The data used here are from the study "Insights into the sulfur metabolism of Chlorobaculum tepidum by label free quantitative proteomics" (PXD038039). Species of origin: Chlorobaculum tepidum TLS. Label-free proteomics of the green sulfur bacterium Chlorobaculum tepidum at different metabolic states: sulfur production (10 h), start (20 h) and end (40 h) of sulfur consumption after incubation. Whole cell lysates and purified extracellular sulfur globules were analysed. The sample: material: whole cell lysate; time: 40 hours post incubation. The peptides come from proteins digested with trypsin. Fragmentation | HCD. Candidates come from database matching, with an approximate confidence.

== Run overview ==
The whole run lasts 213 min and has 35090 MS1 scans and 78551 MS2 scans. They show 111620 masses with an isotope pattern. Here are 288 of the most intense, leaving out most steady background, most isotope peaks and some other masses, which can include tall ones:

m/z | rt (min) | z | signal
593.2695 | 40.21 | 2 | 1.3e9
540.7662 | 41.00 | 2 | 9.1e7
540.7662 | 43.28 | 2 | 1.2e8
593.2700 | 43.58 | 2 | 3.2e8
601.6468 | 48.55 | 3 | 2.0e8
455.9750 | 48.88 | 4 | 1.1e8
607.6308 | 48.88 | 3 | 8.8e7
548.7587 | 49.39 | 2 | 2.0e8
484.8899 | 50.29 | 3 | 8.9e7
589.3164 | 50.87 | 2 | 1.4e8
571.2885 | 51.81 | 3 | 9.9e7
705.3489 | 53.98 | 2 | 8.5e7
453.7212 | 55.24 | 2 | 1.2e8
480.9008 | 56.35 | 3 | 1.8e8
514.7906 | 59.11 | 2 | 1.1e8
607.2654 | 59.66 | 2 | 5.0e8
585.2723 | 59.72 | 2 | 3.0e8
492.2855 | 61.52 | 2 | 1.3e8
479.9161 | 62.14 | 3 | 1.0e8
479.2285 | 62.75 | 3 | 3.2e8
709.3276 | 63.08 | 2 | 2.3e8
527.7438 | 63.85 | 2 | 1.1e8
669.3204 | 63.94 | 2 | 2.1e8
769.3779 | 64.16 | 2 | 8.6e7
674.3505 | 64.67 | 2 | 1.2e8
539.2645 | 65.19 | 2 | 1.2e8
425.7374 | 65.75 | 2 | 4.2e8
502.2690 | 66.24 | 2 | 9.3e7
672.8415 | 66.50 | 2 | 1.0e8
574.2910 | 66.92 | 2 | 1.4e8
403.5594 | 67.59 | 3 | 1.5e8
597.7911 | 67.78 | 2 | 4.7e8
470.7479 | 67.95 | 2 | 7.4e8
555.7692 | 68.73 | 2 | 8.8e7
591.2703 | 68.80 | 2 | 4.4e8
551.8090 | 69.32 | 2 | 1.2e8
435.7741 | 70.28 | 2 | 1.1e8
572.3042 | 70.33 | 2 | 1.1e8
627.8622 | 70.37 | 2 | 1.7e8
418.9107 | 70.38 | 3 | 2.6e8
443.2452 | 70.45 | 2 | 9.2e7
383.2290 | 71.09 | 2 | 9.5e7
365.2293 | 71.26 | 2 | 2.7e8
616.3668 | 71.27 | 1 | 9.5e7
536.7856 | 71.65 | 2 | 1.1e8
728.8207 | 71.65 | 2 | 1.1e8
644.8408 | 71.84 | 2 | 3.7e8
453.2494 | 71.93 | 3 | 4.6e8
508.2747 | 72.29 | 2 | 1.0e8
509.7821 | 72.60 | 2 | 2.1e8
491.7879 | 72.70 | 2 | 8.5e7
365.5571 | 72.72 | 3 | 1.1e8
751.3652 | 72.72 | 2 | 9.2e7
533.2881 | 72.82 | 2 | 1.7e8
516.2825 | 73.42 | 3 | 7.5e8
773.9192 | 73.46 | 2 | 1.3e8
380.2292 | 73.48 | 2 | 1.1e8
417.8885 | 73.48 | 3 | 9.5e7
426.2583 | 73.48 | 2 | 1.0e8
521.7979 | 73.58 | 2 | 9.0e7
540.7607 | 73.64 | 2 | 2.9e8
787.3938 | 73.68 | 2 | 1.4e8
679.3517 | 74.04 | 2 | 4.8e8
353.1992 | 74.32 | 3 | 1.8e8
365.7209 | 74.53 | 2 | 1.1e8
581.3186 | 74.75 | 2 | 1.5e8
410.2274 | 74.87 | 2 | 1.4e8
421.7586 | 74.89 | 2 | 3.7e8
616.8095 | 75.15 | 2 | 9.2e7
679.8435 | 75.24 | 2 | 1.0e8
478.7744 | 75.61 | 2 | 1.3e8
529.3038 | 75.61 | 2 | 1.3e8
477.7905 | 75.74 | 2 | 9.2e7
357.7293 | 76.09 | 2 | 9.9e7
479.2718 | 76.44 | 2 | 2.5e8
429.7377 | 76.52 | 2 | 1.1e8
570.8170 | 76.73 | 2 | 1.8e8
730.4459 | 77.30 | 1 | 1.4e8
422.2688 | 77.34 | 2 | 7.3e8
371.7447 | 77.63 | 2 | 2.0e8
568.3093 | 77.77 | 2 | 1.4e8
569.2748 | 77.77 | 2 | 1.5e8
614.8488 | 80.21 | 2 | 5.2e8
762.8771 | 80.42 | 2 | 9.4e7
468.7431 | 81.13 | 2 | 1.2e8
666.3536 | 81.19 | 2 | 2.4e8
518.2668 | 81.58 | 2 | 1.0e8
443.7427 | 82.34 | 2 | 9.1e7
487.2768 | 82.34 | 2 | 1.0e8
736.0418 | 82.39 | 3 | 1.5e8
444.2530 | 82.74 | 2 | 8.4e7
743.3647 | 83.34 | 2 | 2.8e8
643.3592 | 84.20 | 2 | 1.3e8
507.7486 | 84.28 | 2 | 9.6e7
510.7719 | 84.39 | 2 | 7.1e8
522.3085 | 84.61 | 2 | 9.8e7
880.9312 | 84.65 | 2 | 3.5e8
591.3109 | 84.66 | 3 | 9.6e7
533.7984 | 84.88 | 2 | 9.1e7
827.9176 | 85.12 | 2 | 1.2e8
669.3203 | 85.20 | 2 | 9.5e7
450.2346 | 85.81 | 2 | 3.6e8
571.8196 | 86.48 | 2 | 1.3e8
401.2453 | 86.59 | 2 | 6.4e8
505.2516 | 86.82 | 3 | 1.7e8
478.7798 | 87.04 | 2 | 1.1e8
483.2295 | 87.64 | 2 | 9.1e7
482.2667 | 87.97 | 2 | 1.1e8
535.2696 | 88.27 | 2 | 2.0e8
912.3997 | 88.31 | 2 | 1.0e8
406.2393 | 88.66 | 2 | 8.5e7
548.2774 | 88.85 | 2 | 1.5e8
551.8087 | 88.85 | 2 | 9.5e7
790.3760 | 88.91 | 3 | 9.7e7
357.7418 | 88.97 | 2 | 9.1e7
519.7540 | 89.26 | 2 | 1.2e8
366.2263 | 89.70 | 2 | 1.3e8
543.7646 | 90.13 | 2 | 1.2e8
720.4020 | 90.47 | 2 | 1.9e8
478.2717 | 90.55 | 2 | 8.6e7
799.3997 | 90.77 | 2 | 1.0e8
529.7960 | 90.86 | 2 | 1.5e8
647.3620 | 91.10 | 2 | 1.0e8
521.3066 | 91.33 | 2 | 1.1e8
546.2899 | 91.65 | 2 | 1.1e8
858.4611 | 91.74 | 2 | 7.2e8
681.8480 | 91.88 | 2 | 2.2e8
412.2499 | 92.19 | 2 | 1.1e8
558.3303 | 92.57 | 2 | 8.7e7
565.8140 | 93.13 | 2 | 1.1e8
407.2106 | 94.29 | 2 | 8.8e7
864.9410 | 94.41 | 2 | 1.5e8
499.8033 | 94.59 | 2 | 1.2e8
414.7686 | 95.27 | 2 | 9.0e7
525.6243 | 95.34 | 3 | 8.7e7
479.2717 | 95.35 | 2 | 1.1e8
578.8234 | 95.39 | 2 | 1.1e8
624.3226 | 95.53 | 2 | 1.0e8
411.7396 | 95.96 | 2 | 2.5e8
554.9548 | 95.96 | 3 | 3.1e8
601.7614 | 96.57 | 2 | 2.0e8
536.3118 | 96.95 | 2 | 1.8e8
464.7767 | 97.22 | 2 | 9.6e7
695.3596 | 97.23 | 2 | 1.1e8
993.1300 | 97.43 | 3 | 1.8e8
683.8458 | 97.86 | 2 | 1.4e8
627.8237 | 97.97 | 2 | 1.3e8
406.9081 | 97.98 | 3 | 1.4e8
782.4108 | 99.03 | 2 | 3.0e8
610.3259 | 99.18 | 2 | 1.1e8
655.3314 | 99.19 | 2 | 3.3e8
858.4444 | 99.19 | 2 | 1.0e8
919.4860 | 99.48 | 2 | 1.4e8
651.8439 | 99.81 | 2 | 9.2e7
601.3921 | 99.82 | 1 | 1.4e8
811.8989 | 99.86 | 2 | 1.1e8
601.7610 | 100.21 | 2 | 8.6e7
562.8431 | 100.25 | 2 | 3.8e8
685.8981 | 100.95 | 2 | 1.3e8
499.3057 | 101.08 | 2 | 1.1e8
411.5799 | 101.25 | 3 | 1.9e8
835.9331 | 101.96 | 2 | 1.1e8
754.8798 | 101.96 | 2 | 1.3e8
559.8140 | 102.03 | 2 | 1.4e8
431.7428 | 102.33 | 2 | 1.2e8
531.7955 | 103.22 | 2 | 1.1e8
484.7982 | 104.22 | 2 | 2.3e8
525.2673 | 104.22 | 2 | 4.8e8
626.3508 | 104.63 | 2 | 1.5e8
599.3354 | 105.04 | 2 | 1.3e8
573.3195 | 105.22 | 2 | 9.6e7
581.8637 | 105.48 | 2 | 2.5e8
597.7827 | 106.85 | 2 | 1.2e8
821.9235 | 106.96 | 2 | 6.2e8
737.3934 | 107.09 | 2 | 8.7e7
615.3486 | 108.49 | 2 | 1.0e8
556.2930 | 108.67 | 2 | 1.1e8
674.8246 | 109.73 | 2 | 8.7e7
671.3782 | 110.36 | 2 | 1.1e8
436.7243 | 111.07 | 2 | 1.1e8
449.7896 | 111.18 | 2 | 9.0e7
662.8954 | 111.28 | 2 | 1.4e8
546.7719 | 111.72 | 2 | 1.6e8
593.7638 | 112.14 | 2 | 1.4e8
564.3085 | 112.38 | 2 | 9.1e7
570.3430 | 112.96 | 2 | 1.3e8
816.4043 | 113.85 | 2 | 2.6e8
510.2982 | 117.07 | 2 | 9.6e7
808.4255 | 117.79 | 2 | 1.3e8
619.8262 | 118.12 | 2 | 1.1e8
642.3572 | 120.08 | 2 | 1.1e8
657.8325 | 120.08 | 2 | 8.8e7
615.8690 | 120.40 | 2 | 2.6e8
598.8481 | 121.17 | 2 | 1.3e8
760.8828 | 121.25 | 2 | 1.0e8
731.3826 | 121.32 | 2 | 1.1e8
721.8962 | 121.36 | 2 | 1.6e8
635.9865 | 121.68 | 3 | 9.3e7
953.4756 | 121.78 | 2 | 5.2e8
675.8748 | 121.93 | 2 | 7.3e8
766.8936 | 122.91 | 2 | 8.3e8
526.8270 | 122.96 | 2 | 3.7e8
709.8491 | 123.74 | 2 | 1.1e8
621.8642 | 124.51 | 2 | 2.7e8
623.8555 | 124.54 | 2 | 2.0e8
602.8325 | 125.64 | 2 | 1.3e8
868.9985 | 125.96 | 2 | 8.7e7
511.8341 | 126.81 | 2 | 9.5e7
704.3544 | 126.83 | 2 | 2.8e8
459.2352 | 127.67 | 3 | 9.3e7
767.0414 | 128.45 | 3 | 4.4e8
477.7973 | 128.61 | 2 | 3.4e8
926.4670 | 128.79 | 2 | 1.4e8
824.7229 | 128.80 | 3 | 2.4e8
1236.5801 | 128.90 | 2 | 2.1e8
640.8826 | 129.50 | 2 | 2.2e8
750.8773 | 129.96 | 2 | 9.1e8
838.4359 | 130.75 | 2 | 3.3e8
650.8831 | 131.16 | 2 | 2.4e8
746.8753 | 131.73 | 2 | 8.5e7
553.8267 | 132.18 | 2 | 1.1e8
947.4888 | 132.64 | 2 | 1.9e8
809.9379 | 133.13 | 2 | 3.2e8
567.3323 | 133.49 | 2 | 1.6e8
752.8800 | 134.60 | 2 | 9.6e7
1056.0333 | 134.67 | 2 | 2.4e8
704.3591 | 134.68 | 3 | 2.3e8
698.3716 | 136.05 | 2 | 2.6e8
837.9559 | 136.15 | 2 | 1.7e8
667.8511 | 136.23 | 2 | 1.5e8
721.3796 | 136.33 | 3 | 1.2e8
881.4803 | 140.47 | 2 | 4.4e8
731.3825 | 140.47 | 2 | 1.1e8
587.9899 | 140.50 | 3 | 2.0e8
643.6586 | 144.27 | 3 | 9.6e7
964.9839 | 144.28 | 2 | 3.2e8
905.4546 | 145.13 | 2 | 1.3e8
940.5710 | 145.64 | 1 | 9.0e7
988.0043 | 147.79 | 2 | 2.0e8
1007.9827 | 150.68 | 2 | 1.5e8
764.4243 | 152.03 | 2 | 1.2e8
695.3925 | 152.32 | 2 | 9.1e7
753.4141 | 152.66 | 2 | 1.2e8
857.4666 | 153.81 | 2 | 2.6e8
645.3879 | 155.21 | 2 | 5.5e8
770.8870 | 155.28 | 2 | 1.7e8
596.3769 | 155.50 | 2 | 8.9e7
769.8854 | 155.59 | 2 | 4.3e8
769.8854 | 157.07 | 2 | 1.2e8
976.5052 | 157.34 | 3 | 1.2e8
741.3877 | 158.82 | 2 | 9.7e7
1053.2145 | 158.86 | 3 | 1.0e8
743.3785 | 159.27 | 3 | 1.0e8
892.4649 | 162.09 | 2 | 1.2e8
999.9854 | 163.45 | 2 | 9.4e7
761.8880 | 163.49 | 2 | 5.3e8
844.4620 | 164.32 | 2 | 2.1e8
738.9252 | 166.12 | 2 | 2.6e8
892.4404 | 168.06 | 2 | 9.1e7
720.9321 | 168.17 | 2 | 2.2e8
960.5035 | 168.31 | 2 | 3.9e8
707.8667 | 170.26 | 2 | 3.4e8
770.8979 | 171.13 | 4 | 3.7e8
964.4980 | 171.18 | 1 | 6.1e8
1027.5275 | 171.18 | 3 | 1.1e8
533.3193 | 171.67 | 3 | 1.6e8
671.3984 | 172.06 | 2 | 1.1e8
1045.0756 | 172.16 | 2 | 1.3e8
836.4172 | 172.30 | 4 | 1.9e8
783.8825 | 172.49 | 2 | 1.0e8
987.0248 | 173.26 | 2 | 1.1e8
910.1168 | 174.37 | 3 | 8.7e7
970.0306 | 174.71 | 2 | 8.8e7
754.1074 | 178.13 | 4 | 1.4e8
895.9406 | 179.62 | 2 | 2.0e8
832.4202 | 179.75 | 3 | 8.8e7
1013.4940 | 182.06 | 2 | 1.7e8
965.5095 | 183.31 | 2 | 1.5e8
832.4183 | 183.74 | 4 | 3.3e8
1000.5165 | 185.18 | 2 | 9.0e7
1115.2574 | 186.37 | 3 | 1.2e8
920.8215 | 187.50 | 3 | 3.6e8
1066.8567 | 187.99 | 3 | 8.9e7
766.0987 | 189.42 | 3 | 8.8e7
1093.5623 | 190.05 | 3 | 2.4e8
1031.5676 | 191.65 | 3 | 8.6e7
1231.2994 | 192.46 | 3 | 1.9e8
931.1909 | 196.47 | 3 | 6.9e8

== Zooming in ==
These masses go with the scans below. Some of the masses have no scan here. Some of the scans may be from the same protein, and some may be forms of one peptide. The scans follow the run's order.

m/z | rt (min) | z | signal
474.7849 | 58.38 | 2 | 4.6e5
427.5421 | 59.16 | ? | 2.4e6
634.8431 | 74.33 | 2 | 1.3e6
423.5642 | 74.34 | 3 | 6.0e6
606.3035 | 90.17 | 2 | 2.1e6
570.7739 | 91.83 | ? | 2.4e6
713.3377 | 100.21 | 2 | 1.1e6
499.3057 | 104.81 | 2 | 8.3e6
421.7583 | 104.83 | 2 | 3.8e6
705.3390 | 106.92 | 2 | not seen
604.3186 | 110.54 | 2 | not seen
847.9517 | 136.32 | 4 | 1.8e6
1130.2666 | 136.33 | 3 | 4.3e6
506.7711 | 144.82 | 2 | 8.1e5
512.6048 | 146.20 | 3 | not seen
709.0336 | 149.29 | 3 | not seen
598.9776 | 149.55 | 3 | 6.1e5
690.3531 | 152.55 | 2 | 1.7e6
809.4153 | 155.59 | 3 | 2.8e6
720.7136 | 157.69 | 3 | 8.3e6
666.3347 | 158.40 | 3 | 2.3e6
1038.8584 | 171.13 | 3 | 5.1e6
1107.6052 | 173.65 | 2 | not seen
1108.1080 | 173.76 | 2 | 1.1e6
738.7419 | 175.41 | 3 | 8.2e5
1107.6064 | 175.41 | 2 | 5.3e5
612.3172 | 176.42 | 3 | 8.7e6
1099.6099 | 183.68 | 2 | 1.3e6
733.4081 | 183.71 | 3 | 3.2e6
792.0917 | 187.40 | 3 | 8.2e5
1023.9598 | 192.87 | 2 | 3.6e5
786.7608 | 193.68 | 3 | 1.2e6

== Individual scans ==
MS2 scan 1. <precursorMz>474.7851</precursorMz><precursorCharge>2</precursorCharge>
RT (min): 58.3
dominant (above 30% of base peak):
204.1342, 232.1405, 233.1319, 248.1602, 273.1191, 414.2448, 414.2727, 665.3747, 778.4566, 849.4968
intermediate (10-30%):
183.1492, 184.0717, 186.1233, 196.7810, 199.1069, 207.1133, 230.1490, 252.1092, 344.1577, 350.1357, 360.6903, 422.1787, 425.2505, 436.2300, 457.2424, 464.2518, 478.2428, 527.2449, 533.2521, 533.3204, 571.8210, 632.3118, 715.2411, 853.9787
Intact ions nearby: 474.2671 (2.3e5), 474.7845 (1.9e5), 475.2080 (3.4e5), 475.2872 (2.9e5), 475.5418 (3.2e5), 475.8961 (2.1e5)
Best match: VAINHPLGK - near certain, 99%
Protein: 3-dehydroquinate synthase (aroB, Q8KCK9)
Fragment matches:
186.1233 y2-H2O
204.1342 y2
414.2727 y4
425.2505 y8 2+
436.2300 internal AINH
665.3747 y6
778.4566 y7
849.4968 y8

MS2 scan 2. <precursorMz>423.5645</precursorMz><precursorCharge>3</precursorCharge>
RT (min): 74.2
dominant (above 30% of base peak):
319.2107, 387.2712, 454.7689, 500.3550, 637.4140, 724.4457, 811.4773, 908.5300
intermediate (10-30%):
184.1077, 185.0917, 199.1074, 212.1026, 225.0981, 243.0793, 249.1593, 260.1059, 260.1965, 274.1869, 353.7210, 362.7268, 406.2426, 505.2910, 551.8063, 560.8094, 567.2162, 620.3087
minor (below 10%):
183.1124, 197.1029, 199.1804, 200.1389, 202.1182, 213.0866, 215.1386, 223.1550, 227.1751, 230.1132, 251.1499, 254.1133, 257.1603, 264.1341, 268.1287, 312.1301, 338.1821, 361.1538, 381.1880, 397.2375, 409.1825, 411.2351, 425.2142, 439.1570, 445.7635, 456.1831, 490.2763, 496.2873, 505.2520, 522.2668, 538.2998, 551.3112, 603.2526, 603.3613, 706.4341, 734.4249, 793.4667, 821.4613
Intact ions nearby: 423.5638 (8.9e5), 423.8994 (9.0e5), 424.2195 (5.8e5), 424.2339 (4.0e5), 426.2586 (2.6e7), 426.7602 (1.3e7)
Best match: MQTPSSHIIVR - near certain, 99%
Protein: 3-dehydroquinate synthase (aroB, Q8KCK9)
Fragment matches:
185.0917 internal PS
197.1029 internal SH-CO
199.1074 internal TP
199.1804 internal II-CO
202.1182 internal QT-CO
212.1026 internal QT-H2O
223.1550 internal HI-CO
225.0981 internal SH
227.1751 internal II
230.1132 internal QT
243.0793 b2-NH3
251.1499 internal HI
257.1603 y2-NH3
260.1059 b2
274.1869 y2
312.1301 internal SSH
319.2107 y5 2+
338.1821 internal SHI
353.7210 y6-H2O 2+
361.1538 b3
362.7268 y6 2+
387.2712 y3
397.2375 y7-H2O 2+
406.2426 y7 2+
409.1825 internal PSSH
425.2142 internal SSHI
445.7635 y8-H2O 2+
454.7689 y8 2+
496.2873 y9-H2O 2+
500.3550 y4
505.2910 y9 2+
522.2668 internal PSSHI
560.8094 y10-NH3 2+
637.4140 y5
706.4341 y6-H2O
724.4457 y6
793.4667 y7-H2O
811.4773 y7
908.5300 y8

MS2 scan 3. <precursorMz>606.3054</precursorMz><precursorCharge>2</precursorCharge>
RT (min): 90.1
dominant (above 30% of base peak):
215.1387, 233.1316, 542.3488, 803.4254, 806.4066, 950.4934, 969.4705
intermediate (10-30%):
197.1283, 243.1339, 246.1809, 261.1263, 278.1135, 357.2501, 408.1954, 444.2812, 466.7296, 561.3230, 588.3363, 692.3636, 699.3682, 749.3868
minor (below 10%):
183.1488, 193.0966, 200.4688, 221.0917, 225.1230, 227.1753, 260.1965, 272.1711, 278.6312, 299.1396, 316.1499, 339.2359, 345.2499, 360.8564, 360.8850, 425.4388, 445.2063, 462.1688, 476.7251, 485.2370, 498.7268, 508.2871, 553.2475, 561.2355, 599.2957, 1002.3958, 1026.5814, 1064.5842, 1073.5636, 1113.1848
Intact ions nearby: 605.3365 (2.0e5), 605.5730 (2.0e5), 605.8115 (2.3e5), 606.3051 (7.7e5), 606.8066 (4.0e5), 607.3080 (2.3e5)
Best match: EIYGGMSEVVK - near certain, 99%
Protein: 3-dehydroquinate synthase (aroB, Q8KCK9)
Fragment matches:
193.0966 internal YG-CO
215.1387 a2
221.0917 internal YG
225.1230 b2-H2O
243.1339 b2
246.1809 y2
278.1135 internal YGG
316.1499 internal SEV
345.2499 y3
445.2063 b4-H2O
476.7251 y9-NH3 2+
485.2370 y9 2+
561.3230 y5
692.3636 y6
749.3868 y7
806.4066 y8
969.4705 y9
Likely interfering peptide: M[Oxidation]IFSQGSSPLK (2+), giving y2 260.1965, b2 261.1263, y3 357.2501, b3 408.1954, y4 444.2812, y6 588.3363, y8 803.4254, y9 950.4934

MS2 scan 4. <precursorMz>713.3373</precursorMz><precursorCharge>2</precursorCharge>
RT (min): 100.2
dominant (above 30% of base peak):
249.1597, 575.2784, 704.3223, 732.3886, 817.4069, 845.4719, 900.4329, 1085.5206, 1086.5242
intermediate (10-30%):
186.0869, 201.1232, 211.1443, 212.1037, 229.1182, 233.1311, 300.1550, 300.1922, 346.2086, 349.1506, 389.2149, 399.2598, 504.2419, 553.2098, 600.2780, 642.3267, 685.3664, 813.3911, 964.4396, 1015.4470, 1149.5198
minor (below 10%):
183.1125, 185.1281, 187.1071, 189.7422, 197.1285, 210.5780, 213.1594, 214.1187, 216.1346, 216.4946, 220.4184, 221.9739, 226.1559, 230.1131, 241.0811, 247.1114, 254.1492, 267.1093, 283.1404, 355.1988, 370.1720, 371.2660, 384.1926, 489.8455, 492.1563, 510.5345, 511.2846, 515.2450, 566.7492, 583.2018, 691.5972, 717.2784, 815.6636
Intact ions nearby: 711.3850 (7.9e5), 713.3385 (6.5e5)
Best match: LYGQM[Oxidation]IEADVDR - near certain, 99%
Protein: 3-dehydroquinate synthase (aroB, Q8KCK9)
Fragment matches:
249.1597 a2
349.1506 internal YGQ
389.2149 y3
504.2419 y4
566.7492 y10-NH3 2+
575.2784 y5
704.3223 y6
817.4069 y7
964.4396 y8
1085.5206 y10-CH4SO
1086.5242 y10-CH4SO M+1
1149.5198 y10

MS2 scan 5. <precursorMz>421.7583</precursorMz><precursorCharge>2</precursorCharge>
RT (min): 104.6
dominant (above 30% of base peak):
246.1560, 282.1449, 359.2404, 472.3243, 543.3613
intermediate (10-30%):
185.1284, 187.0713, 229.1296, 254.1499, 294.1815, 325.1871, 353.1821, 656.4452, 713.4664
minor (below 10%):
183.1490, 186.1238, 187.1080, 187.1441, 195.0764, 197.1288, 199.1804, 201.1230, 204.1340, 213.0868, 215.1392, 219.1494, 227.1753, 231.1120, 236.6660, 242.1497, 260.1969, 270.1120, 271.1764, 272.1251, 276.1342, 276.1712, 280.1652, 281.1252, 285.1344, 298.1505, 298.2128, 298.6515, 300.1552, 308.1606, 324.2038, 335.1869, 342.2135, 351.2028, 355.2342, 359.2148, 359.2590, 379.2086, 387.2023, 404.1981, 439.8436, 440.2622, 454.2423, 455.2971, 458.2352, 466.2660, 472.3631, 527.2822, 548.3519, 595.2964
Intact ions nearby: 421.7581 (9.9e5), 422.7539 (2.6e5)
Best match: EGLALLAR - near certain, 99%
Protein: 3-dehydroquinate synthase (aroB, Q8KCK9)
Fragment matches:
185.1284 internal LA
187.0713 b2
199.1804 internal LL-CO
227.1753 internal LL
229.1296 y2-NH3
236.6660 y4 2+
242.1497 internal GLA
246.1560 y2
282.1449 b3-H2O
298.2128 internal LAL
300.1552 b3
342.2135 y3-NH3
353.1821 b4-H2O
355.2342 internal GLAL
359.2404 y3
455.2971 y4-NH3
466.2660 b5-H2O
472.3243 y4
543.3613 y5
656.4452 y6
713.4664 y7

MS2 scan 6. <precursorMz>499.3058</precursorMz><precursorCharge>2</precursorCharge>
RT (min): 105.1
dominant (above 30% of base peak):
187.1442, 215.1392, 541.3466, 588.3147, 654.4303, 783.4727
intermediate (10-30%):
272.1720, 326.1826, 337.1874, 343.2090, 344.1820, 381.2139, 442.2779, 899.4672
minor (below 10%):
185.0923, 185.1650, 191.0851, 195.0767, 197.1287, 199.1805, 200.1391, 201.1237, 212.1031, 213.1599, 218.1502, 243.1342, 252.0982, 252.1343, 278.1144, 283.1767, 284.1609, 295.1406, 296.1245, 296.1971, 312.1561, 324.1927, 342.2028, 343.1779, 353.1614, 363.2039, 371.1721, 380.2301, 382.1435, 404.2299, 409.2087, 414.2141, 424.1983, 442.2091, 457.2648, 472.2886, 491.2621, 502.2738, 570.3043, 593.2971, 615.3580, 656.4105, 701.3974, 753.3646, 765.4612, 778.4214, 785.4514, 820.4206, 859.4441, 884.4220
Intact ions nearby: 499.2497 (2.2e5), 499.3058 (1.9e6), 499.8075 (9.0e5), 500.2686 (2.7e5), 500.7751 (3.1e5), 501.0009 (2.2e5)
Best match: TIELVVPAR - near certain, 99%
Protein: 3-dehydroquinate synthase (aroB, Q8KCK9)
Fragment matches:
185.1650 internal LV-CO
187.1442 a2
197.1287 b2-H2O
213.1599 internal LV
215.1392 b2
243.1342 internal IE
296.1971 internal VVP
324.1927 internal ELV-H2O
326.1826 y3-NH3
342.2028 internal ELV
343.2090 y3
344.1820 b3
442.2779 y4
457.2648 b4
541.3466 y5
654.4303 y6
765.4612 y7-H2O
783.4727 y7

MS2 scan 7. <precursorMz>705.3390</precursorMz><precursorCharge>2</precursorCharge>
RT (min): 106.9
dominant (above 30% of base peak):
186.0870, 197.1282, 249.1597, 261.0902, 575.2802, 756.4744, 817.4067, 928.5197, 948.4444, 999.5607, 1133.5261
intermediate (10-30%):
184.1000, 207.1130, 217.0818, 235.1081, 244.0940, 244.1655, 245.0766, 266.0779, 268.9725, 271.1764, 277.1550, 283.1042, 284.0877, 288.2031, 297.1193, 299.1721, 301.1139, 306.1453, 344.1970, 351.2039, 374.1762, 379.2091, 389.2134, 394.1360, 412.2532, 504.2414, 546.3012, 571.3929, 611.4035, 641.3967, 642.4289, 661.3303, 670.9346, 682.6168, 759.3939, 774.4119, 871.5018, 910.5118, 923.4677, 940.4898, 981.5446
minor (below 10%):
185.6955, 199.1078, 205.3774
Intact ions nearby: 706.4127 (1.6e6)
Against scan 4, the neutral mass is about 16.00 Da lighter. The peaks in common include that scan's y3, y4, y5 and y7. Shifted by that mass: scan 4's y8 to 948.4444, y10 to 1133.5261.
Best match: LYGQMIEADVDR - near certain, 99%
Protein: 3-dehydroquinate synthase (aroB, Q8KCK9)
Fragment matches:
249.1597 a2
277.1550 b2
374.1762 internal MIE
389.2134 y3
504.2414 y4
575.2802 y5
817.4067 y7
948.4444 y8
1133.5261 y10

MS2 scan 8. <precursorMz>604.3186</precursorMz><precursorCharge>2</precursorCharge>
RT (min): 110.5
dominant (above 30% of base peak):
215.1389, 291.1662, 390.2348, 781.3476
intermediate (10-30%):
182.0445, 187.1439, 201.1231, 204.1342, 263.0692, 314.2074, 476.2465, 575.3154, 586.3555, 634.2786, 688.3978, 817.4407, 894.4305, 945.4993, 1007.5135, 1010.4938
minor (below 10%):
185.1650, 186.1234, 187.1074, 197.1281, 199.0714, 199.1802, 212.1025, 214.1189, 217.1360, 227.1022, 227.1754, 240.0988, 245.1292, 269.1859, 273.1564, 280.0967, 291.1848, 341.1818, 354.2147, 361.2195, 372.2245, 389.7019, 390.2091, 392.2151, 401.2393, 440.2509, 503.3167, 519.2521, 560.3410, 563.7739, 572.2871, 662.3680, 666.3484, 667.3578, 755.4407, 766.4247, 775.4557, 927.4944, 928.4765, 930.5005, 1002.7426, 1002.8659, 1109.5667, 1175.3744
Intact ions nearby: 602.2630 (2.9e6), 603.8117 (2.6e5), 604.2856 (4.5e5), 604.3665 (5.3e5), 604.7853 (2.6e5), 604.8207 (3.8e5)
Best match: TVLLFDENTR - near certain, 99%
Protein: 3-dehydroquinate synthase (aroB, Q8KCK9)
Fragment matches:
201.1231 b2
314.2074 b3
390.2091 y3
519.2521 y4
634.2786 y5
781.3476 y6
894.4305 y7
1007.5135 y8
Likely interfering peptide: DM[Oxidation]QELVDSVR (2+), giving b2 263.0692, y3 361.2195, y4 476.2465, y5 575.3154, y6 688.3978, y7 817.4407, y8 945.4993

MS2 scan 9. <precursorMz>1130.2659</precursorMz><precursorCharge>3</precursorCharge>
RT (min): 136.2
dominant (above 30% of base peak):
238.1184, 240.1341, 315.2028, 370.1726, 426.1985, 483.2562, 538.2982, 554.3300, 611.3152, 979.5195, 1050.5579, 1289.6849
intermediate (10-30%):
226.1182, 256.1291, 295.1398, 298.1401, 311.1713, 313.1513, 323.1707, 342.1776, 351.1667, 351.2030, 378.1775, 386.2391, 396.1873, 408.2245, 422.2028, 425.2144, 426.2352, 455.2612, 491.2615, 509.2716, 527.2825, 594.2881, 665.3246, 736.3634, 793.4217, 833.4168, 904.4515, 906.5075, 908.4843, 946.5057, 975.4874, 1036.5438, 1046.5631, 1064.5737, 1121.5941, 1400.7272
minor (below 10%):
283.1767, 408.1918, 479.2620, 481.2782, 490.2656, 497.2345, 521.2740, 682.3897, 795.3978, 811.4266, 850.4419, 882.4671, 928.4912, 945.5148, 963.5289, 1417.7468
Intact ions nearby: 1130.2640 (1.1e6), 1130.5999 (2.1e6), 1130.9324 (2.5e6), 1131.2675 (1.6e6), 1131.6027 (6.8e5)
Best match: SAPASLPVNNLPQSLPTGNIQPAAAPAEQPAAPAK - very likely, 90%
Protein: Protein-export membrane protein SecG (CT0737, Q8KEF2)
Fragment matches:
226.1182 internal PQ
238.1184 b3-H2O
240.1341 internal APA
256.1291 b3
295.1398 internal PQS-H2O
298.1401 internal PAE
311.1713 internal PVN
313.1513 internal PQS
315.2028 y3
342.1776 internal NNL
370.1726 internal PTGN
386.2391 y4
396.1873 b5-H2O
408.2245 internal PAAAP
425.2144 internal PVNN
426.1985 internal PAEQ
426.2352 internal LPQS
479.2620 internal PAAAPA
483.2562 internal PTGNI
490.2656 y10 2+
509.2716 b6-H2O
527.2825 b6
538.2982 internal PVNNL
554.3300 y6
594.2881 internal PAEQPA
611.3152 internal PTGNIQ
682.3897 y7
793.4217 y8-H2O
811.4266 y8
882.4671 y9
979.5195 y10
1046.5631 b11-H2O
1050.5579 y11
1064.5737 b11
1121.5941 y12
1289.6849 b13
1400.7272 y15-NH3
1417.7468 y15

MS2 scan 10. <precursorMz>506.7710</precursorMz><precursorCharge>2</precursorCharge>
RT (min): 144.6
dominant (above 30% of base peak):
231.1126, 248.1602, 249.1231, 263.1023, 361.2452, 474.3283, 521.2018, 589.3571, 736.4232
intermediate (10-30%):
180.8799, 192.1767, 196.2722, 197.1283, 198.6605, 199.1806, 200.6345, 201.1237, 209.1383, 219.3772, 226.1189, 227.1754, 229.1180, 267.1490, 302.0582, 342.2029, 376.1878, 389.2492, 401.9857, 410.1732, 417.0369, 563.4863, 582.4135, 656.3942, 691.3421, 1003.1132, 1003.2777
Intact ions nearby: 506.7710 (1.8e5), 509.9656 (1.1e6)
Best match: EFFDLLTK - near certain, 99%
Protein: 3-dehydroquinate synthase (aroB, Q8KCK9)
Fragment matches:
199.1806 internal LL-CO
201.1237 internal DL-CO
227.1754 internal LL
229.1180 internal DL
248.1602 y2
249.1231 a2
263.1023 internal FD
342.2029 internal DLL
361.2452 y3
376.1878 internal FDL
410.1732 internal FFD
474.3283 y4
521.2018 b4-H2O
589.3571 y5
736.4232 y6

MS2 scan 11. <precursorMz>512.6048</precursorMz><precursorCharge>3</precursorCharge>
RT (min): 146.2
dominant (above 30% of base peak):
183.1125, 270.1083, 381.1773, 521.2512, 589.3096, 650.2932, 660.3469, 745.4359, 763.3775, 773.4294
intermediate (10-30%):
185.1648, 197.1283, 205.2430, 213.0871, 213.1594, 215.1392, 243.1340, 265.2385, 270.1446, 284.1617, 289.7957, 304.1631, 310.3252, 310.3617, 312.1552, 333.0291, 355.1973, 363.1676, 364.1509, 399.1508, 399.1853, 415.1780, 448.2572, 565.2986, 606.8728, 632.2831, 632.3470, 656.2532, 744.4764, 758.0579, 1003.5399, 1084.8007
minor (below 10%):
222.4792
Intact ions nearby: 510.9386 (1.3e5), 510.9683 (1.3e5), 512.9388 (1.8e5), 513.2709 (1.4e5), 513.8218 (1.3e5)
Best match: RLFGDAIIESMQR - very likely, 90%
Protein: 3-dehydroquinate synthase (aroB, Q8KCK9)
Fragment matches:
215.1392 internal IE-CO
243.1340 internal IE
521.2512 y4
589.3096 b5
632.2831 y5-H2O
650.2932 y5
660.3469 b6
745.4359 a7
763.3775 y6
773.4294 b7

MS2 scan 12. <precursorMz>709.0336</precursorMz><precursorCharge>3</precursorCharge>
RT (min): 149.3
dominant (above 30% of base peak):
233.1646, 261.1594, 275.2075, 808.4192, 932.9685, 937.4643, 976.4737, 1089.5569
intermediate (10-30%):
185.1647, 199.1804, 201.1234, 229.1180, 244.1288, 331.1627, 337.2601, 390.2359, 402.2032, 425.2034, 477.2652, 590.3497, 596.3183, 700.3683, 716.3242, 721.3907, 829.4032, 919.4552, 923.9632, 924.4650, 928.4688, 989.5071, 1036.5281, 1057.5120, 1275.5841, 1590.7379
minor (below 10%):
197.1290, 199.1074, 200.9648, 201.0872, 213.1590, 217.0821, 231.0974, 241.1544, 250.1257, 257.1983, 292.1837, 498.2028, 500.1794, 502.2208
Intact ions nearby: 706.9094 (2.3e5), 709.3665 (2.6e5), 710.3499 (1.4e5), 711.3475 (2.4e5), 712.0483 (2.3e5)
Best match: FLSLDRDELVESMLSDKK - near certain, 99%
Protein: 3-dehydroquinate synthase (aroB, Q8KCK9)
Fragment matches:
185.1647 internal LV-CO
201.1234 internal LS
213.1590 internal LV
217.0821 internal ES
229.1180 internal LD
233.1646 a2
244.1288 internal DK
257.1983 y2-H2O
261.1594 b2
275.2075 y2
331.1627 internal SDK
390.2359 y3
477.2652 y4
590.3497 y5
721.3907 y6
808.4192 y7
919.4552 y8-H2O
923.9632 y16-H2O 2+
924.4650 y16-H2O 2+ M+1
932.9685 y16 2+
937.4643 y8
976.4737 b8
989.5071 y17 2+
1036.5281 y9
1089.5569 b9

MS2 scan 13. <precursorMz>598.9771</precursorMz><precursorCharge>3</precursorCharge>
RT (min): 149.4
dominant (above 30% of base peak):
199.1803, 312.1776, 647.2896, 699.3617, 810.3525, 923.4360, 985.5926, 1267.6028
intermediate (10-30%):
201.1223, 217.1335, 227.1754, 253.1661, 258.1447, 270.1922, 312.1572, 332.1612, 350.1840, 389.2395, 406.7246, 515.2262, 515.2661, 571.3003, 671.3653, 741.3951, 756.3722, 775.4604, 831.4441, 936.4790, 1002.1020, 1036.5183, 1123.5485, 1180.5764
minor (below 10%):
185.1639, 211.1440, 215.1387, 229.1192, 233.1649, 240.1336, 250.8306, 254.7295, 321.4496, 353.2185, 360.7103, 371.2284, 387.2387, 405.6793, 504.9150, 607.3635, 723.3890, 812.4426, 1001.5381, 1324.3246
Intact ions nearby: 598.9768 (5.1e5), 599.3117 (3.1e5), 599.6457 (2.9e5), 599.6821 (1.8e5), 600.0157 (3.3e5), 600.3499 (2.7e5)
Best match: ILGPFSGSILYGYDHR - near certain, 99%
Protein: Drug resistance protein, putative (CT0992, Q8KDQ3)
Fragment matches:
199.1803 a2
201.1223 internal SI
227.1754 b2
240.1336 internal GSI-H2O
258.1447 internal GSI
312.1776 y2
332.1612 internal PFS
371.2284 internal GSIL
405.6793 y6 2+
647.2896 y5
741.3951 b8-H2O
756.3722 y13 2+
810.3525 y6
923.4360 y7
1036.5183 y8
1123.5485 y9
1180.5764 y10
1267.6028 y11
Likely interfering peptide: LRPGM[Oxidation]QIPLSELVTVK (3+), giving b2 270.1922, b5 571.3003, b6 699.3617, y7 775.4604, b7 812.4426, y9 985.5926

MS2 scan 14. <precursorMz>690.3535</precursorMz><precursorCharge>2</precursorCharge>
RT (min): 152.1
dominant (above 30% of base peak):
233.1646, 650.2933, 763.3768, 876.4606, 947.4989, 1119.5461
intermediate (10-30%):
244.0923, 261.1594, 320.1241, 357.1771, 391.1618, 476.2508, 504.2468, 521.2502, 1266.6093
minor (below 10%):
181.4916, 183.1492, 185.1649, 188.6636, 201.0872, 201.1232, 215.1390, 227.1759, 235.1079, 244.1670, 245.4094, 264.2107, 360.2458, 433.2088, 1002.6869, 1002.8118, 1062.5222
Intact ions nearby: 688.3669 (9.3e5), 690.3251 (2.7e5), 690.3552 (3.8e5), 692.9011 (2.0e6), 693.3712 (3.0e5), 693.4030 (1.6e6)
Compared with scan 11, this peptide measures about 156.10 Da lighter. Recurring here: scan 11's y4, y5 and y6. Moved by the same mass: scan 11's b5 to 433.2088 (b4 here), b6 to 504.2468 (b5 here).
Best match: LFGDAIIESMQR - near certain, 99%
Protein: 3-dehydroquinate synthase (aroB, Q8KCK9)
Fragment matches:
227.1759 internal II
233.1646 a2
244.0923 internal GDA
261.1594 b2
320.1241 internal FGD
357.1771 internal GDAI
391.1618 internal FGDA
433.2088 b4
476.2508 a5
504.2468 b5
521.2502 y4
650.2933 y5
763.3768 y6
876.4606 y7
947.4989 y8
1062.5222 y9
1119.5461 y10
1266.6093 y11

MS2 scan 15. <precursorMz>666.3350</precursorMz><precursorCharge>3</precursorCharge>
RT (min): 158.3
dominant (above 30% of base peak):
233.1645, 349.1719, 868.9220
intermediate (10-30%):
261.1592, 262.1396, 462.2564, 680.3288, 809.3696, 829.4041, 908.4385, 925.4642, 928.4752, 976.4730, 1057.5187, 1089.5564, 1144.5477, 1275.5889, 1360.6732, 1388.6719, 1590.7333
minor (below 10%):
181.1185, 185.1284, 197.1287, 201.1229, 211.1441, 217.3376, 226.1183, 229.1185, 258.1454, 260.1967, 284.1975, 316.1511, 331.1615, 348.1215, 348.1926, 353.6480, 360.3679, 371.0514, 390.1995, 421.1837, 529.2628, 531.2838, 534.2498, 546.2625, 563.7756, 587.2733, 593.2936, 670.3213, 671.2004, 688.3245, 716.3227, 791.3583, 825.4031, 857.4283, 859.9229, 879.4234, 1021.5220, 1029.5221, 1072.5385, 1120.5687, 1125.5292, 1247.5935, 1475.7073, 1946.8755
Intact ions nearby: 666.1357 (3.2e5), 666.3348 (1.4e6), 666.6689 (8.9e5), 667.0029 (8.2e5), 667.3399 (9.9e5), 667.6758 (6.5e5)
Compared with scan 12, the neutral mass is about 128.10 Da lighter. Recurring here: that scan's b2, b8 and b9. Moved by the same mass: that scan's y3 to 262.1396 (y2 here), y4 to 349.1719 (y3 here), y5 to 462.2564 (y4 here), y6 to 593.2936 (y5 here), y7 to 680.3288 (y6 here).
Best match: FLSLDRDELVESMLSDK - near certain, 99%
Protein: 3-dehydroquinate synthase (aroB, Q8KCK9)
Fragment matches:
201.1229 internal LS
229.1185 internal LD
233.1645 a2
261.1592 b2
262.1396 y2
316.1511 internal SLD
331.1615 y3-H2O
348.1215 internal ESM
348.1926 b3
349.1719 y3
462.2564 y4
593.2936 y5
680.3288 y6
791.3583 y7-H2O
809.3696 y7
825.4031 y14 2+
859.9229 b15-NH3 2+
868.9220 y15 2+
908.4385 y8
925.4642 y16 2+
976.4730 b8
1021.5220 y9
1072.5385 b9-NH3
1089.5564 b9

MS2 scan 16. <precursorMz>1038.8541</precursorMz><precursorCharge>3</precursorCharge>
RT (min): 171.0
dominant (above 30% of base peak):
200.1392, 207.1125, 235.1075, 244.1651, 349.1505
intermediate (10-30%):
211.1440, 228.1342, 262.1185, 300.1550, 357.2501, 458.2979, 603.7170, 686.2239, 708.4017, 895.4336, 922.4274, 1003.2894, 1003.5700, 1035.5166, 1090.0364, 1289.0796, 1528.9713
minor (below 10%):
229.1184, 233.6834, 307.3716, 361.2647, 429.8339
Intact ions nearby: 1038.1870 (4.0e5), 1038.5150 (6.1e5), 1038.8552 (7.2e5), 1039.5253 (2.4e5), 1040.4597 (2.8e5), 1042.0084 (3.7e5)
Best match: unknown

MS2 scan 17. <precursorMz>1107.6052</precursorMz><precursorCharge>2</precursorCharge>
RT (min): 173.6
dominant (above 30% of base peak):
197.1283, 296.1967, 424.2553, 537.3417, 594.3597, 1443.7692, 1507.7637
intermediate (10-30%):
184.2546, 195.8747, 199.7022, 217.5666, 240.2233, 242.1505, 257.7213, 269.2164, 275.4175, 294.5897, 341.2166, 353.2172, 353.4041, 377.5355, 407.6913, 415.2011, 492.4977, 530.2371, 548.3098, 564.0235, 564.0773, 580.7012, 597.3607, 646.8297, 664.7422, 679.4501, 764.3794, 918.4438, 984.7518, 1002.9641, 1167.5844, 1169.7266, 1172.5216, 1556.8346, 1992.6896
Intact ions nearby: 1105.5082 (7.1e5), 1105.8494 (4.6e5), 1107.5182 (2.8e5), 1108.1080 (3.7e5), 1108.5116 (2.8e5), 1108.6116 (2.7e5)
Best match: GIPVVQLPTTLLAM[Oxidation]TDSSIGGK - toss-up, 60%
Protein: 3-dehydroquinate synthase (aroB, Q8KCK9), if the peptide is right
Fragment matches:
548.3098 y6
594.3597 b6
646.8297 y13-NH3 2+
764.3794 y8
1443.7692 y15-CH4SO
1507.7637 y15

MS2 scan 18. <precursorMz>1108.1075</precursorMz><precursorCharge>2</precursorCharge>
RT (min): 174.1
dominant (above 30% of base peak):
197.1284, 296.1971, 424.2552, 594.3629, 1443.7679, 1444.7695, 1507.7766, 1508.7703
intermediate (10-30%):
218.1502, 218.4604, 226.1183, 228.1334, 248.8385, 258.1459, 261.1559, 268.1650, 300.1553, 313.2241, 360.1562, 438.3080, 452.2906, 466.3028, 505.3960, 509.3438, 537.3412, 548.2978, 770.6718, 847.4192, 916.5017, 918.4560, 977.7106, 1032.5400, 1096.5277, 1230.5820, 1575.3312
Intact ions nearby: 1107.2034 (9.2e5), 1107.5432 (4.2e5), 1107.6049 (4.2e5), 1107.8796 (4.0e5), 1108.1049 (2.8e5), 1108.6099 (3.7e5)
Best match: GIPVVQLPTTLLAM[Oxidation]TDSSIGGK at M+1 - very likely, 85%
Protein: 3-dehydroquinate synthase (aroB, Q8KCK9)
Fragment matches:
261.1559 y3
268.1650 b3
438.3080 a5
466.3028 b5
548.2978 y6
594.3629 b6
847.4192 y9-CH4SO
918.4560 y10-CH4SO
1443.7679 y15-CH4SO
1444.7695 y15-CH4SO M+1
1507.7766 y15
1508.7703 y15 M+1

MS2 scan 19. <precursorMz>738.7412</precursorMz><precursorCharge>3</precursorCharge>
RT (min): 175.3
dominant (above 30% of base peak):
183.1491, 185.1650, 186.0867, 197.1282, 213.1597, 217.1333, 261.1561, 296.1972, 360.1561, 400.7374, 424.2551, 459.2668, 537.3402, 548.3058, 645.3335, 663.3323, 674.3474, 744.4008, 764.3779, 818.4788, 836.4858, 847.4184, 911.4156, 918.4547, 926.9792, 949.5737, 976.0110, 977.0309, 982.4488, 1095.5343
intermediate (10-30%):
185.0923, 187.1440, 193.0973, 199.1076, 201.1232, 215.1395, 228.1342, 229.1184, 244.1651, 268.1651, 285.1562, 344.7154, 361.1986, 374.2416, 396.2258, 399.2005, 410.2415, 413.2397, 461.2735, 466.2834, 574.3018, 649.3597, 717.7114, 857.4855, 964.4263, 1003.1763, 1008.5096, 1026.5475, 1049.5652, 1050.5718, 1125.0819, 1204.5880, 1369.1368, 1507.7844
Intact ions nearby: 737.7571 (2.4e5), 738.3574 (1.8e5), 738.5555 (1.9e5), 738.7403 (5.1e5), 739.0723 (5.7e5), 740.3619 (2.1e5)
Best match: GIPVVQLPTTLLAM[Oxidation]TDSSIGGK - near certain, 99%
Protein: 3-dehydroquinate synthase (aroB, Q8KCK9)
Fragment matches:
228.1342 internal IGG
261.1561 y3
268.1651 b3
296.1972 internal PVV
374.2416 y4
413.2397 internal LPTT
424.2551 internal PVVQ
461.2735 y5
537.3402 internal PVVQL
548.3058 y6
663.3323 y7
764.3779 y8
847.4184 y9-CH4SO
911.4156 y9
918.4547 y10-CH4SO
964.4263 y10-H2O
982.4488 y10
1095.5343 y11
1507.7844 y15

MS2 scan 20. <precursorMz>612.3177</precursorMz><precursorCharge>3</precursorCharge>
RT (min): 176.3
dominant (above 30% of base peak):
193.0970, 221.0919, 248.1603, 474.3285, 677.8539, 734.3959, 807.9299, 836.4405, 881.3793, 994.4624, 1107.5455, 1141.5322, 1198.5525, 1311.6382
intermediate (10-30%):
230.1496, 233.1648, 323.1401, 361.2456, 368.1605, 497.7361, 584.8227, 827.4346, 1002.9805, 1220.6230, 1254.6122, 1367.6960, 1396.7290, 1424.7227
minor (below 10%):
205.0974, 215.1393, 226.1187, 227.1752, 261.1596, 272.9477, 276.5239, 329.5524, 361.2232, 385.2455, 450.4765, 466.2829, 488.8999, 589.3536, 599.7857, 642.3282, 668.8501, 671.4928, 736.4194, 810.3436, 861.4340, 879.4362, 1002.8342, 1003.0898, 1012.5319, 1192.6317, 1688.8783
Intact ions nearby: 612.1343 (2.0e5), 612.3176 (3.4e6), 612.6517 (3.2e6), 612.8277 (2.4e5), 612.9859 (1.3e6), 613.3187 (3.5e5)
Relative to scan 10, this peptide measures about 822.40 Da heavier. Shared peaks include that scan's y2, y3, y4, y5 and y6.
Best match: YGFIADREFFDLLTK - near certain, 99%
Protein: 3-dehydroquinate synthase (aroB, Q8KCK9)
Fragment matches:
193.0970 a2
205.0974 internal GF
215.1393 internal LT
221.0919 b2
227.1752 internal LL
230.1496 y2-H2O
233.1648 internal FI-CO
248.1603 y2
261.1596 internal FI
361.2456 y3
368.1605 b3
474.3285 y4
584.8227 y9 2+
589.3536 y5
668.8501 y11-H2O 2+
677.8539 y11 2+
734.3959 y12 2+
736.4194 y6
807.9299 y13 2+
827.4346 y14-H2O 2+
836.4405 y14 2+
1012.5319 y8

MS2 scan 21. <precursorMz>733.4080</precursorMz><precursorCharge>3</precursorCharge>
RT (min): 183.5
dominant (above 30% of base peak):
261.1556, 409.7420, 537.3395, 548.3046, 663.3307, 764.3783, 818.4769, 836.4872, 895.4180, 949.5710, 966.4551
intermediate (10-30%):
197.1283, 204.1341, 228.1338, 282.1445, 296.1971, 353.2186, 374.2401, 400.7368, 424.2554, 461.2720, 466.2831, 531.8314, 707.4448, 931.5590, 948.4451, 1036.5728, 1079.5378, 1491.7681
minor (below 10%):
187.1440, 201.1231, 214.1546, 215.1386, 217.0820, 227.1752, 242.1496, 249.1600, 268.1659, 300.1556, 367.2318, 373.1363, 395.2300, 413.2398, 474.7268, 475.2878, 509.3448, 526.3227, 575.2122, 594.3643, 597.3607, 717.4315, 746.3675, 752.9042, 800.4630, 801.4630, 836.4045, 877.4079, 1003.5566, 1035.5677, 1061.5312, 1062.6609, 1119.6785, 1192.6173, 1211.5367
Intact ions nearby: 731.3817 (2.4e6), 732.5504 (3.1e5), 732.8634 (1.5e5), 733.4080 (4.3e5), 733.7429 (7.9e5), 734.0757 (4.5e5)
Against scan 19, the neutral mass is about 16.00 Da lighter. Shared peaks include that scan's b3, y3, y4, y5, y6, y7 and y8. Moved by the same mass: that scan's y9 to 895.4180, y10 to 966.4551, y11 to 1079.5378, y15 to 1491.7681.
Best match: GIPVVQLPTTLLAMTDSSIGGK - near certain, 99%
Protein: 3-dehydroquinate synthase (aroB, Q8KCK9)
Fragment matches:
187.1440 internal TL-CO
197.1283 internal PV
201.1231 internal SI
204.1341 y2
214.1546 internal QL-CO
215.1386 internal TL
217.0820 internal TD
227.1752 internal LL
228.1338 internal VQ
242.1496 internal QL
261.1556 y3
268.1659 b3
282.1445 internal PTT-H2O
296.1971 internal PVV
300.1556 internal PTT
367.2318 b4
374.2401 y4
413.2398 internal LPTT
424.2554 internal PVVQ
461.2720 y5
474.7268 y10-H2O 2+
526.3227 internal PTTLL
537.3395 internal PVVQL
548.3046 y6
594.3643 b6
597.3607 internal PTTLLA
663.3307 y7
707.4448 b7
746.3675 y8-H2O
764.3783 y8
877.4079 y9-H2O
895.4180 y9
948.4451 y10-H2O
966.4551 y10
1061.5312 y11-H2O
1079.5378 y11
1119.6785 b11
1192.6173 y12
1491.7681 y15

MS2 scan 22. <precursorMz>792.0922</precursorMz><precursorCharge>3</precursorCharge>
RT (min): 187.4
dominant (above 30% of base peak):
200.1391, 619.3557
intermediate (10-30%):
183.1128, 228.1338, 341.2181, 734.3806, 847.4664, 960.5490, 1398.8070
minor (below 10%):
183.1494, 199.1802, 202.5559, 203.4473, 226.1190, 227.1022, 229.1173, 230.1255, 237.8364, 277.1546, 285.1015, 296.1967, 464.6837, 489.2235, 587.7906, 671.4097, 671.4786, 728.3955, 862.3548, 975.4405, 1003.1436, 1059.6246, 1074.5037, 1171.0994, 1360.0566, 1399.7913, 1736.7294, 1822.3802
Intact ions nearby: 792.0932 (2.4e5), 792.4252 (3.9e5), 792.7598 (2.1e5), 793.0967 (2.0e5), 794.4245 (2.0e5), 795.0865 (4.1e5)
Best match: NLIGFFHM[Oxidation]PELVLIDPAYLR - very likely, 90%
Protein: 3-dehydroquinate synthase (aroB, Q8KCK9)
Fragment matches:
200.1391 a2
227.1022 internal PE
228.1338 b2
229.1173 internal ID
277.1546 internal YL
285.1015 internal HM[Oxidation]
341.2181 b3
489.2235 internal GFFH
619.3557 y5
734.3806 y6
847.4664 y7
960.5490 y8
1059.6246 y9
1398.8070 y12

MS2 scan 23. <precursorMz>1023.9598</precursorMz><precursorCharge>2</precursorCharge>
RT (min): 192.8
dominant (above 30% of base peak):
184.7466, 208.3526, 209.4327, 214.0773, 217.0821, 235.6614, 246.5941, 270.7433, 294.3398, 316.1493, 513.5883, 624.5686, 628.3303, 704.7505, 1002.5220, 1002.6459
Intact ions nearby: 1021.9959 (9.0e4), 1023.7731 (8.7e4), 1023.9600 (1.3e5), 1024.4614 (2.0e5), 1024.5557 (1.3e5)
Best match: TDVLQAIDDAM[Oxidation]GWFSSAGF - toss-up, 60%
Protein: 3-dehydroquinate synthase (aroB, Q8KCK9), if the peptide is right
Fragment matches:
217.0821 b2
316.1493 b3
628.3303 b6

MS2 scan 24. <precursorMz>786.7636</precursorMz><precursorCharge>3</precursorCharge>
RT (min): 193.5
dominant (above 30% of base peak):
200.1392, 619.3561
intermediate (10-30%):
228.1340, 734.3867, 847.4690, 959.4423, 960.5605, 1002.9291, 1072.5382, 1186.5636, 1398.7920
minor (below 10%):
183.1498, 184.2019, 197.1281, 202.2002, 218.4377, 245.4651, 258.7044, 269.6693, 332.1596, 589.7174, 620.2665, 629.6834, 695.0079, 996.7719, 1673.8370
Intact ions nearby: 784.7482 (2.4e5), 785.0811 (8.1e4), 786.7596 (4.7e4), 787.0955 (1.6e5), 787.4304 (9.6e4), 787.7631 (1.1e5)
Relative to scan 22, this peptide measures about 15.99 Da lighter. The peaks in common include scan 22's b2, y5, y6, y7, y8 and y12.
Best match: NLIGFFHMPELVLIDPAYLR - very likely, 90%
Protein: 3-dehydroquinate synthase (aroB, Q8KCK9)
Fragment matches:
200.1392 a2
228.1340 b2
332.1596 internal PAY
619.3561 y5
734.3867 y6
847.4690 y7
960.5605 y8
1186.5636 b10
1398.7920 y12

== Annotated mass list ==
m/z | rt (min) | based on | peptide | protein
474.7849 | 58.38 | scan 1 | VAINHPLGK | aroB
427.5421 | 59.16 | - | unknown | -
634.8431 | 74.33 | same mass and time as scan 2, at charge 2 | MQTPSSHIIVR | aroB
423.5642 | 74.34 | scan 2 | MQTPSSHIIVR | aroB
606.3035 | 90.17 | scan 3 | EIYGGMSEVVK | aroB
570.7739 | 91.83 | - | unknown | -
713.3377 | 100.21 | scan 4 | LYGQM[Oxidation]IEADVDR | aroB
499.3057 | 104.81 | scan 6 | TIELVVPAR | aroB
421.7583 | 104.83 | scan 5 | EGLALLAR | aroB
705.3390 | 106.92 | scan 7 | LYGQMIEADVDR | aroB
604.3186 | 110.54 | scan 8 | TVLLFDENTR | aroB
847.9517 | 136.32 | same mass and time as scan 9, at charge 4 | SAPASLPVNNLPQSLPTGNIQPAAAPAEQPAAPAK | Protein-export membrane protein SecG (Q8KEF2)
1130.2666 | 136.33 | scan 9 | SAPASLPVNNLPQSLPTGNIQPAAAPAEQPAAPAK | Protein-export membrane protein SecG (Q8KEF2)
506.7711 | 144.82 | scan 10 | EFFDLLTK | aroB
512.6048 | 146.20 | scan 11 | RLFGDAIIESMQR | aroB
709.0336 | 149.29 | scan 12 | FLSLDRDELVESMLSDKK | aroB
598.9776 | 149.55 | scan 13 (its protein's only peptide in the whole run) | ILGPFSGSILYGYDHR | Drug resistance protein, putative (Q8KDQ3) (rests on one peptide)
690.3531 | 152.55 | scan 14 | LFGDAIIESMQR | aroB
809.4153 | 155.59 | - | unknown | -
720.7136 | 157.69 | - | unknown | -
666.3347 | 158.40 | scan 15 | FLSLDRDELVESMLSDK | aroB
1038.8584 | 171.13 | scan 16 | unknown | -
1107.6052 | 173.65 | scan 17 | GIPVVQLPTTLLAM[Oxidation]TDSSIGGK (uncertain) | aroB, if the peptide is right
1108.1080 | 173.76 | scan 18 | GIPVVQLPTTLLAM[Oxidation]TDSSIGGK at M+1 | aroB
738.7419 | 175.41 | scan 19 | GIPVVQLPTTLLAM[Oxidation]TDSSIGGK | aroB
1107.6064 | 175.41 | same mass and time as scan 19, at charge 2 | GIPVVQLPTTLLAM[Oxidation]TDSSIGGK | aroB
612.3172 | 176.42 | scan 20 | YGFIADREFFDLLTK | aroB
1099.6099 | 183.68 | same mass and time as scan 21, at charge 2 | GIPVVQLPTTLLAMTDSSIGGK | aroB
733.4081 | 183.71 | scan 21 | GIPVVQLPTTLLAMTDSSIGGK | aroB
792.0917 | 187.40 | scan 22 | NLIGFFHM[Oxidation]PELVLIDPAYLR | aroB
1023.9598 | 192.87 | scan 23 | TDVLQAIDDAM[Oxidation]GWFSSAGF (uncertain) | aroB, if the peptide is right
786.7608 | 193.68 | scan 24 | NLIGFFHMPELVLIDPAYLR | aroB

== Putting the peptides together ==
- Scans 1, 2, 3, 4, 5, 6, 7, 8, 10, 11, 12, 14, 15, 18, 19, 20, 21, 22 and 24: 15 peptides of 3-dehydroquinate synthase (aroB, Q8KCK9). These scans cover residues 1-11, 31-53, 58-66, 78-89, 115-165, 171-196, 287-294 and 306-323 of its 368 residues. Scans 17 and 23 may belong here too.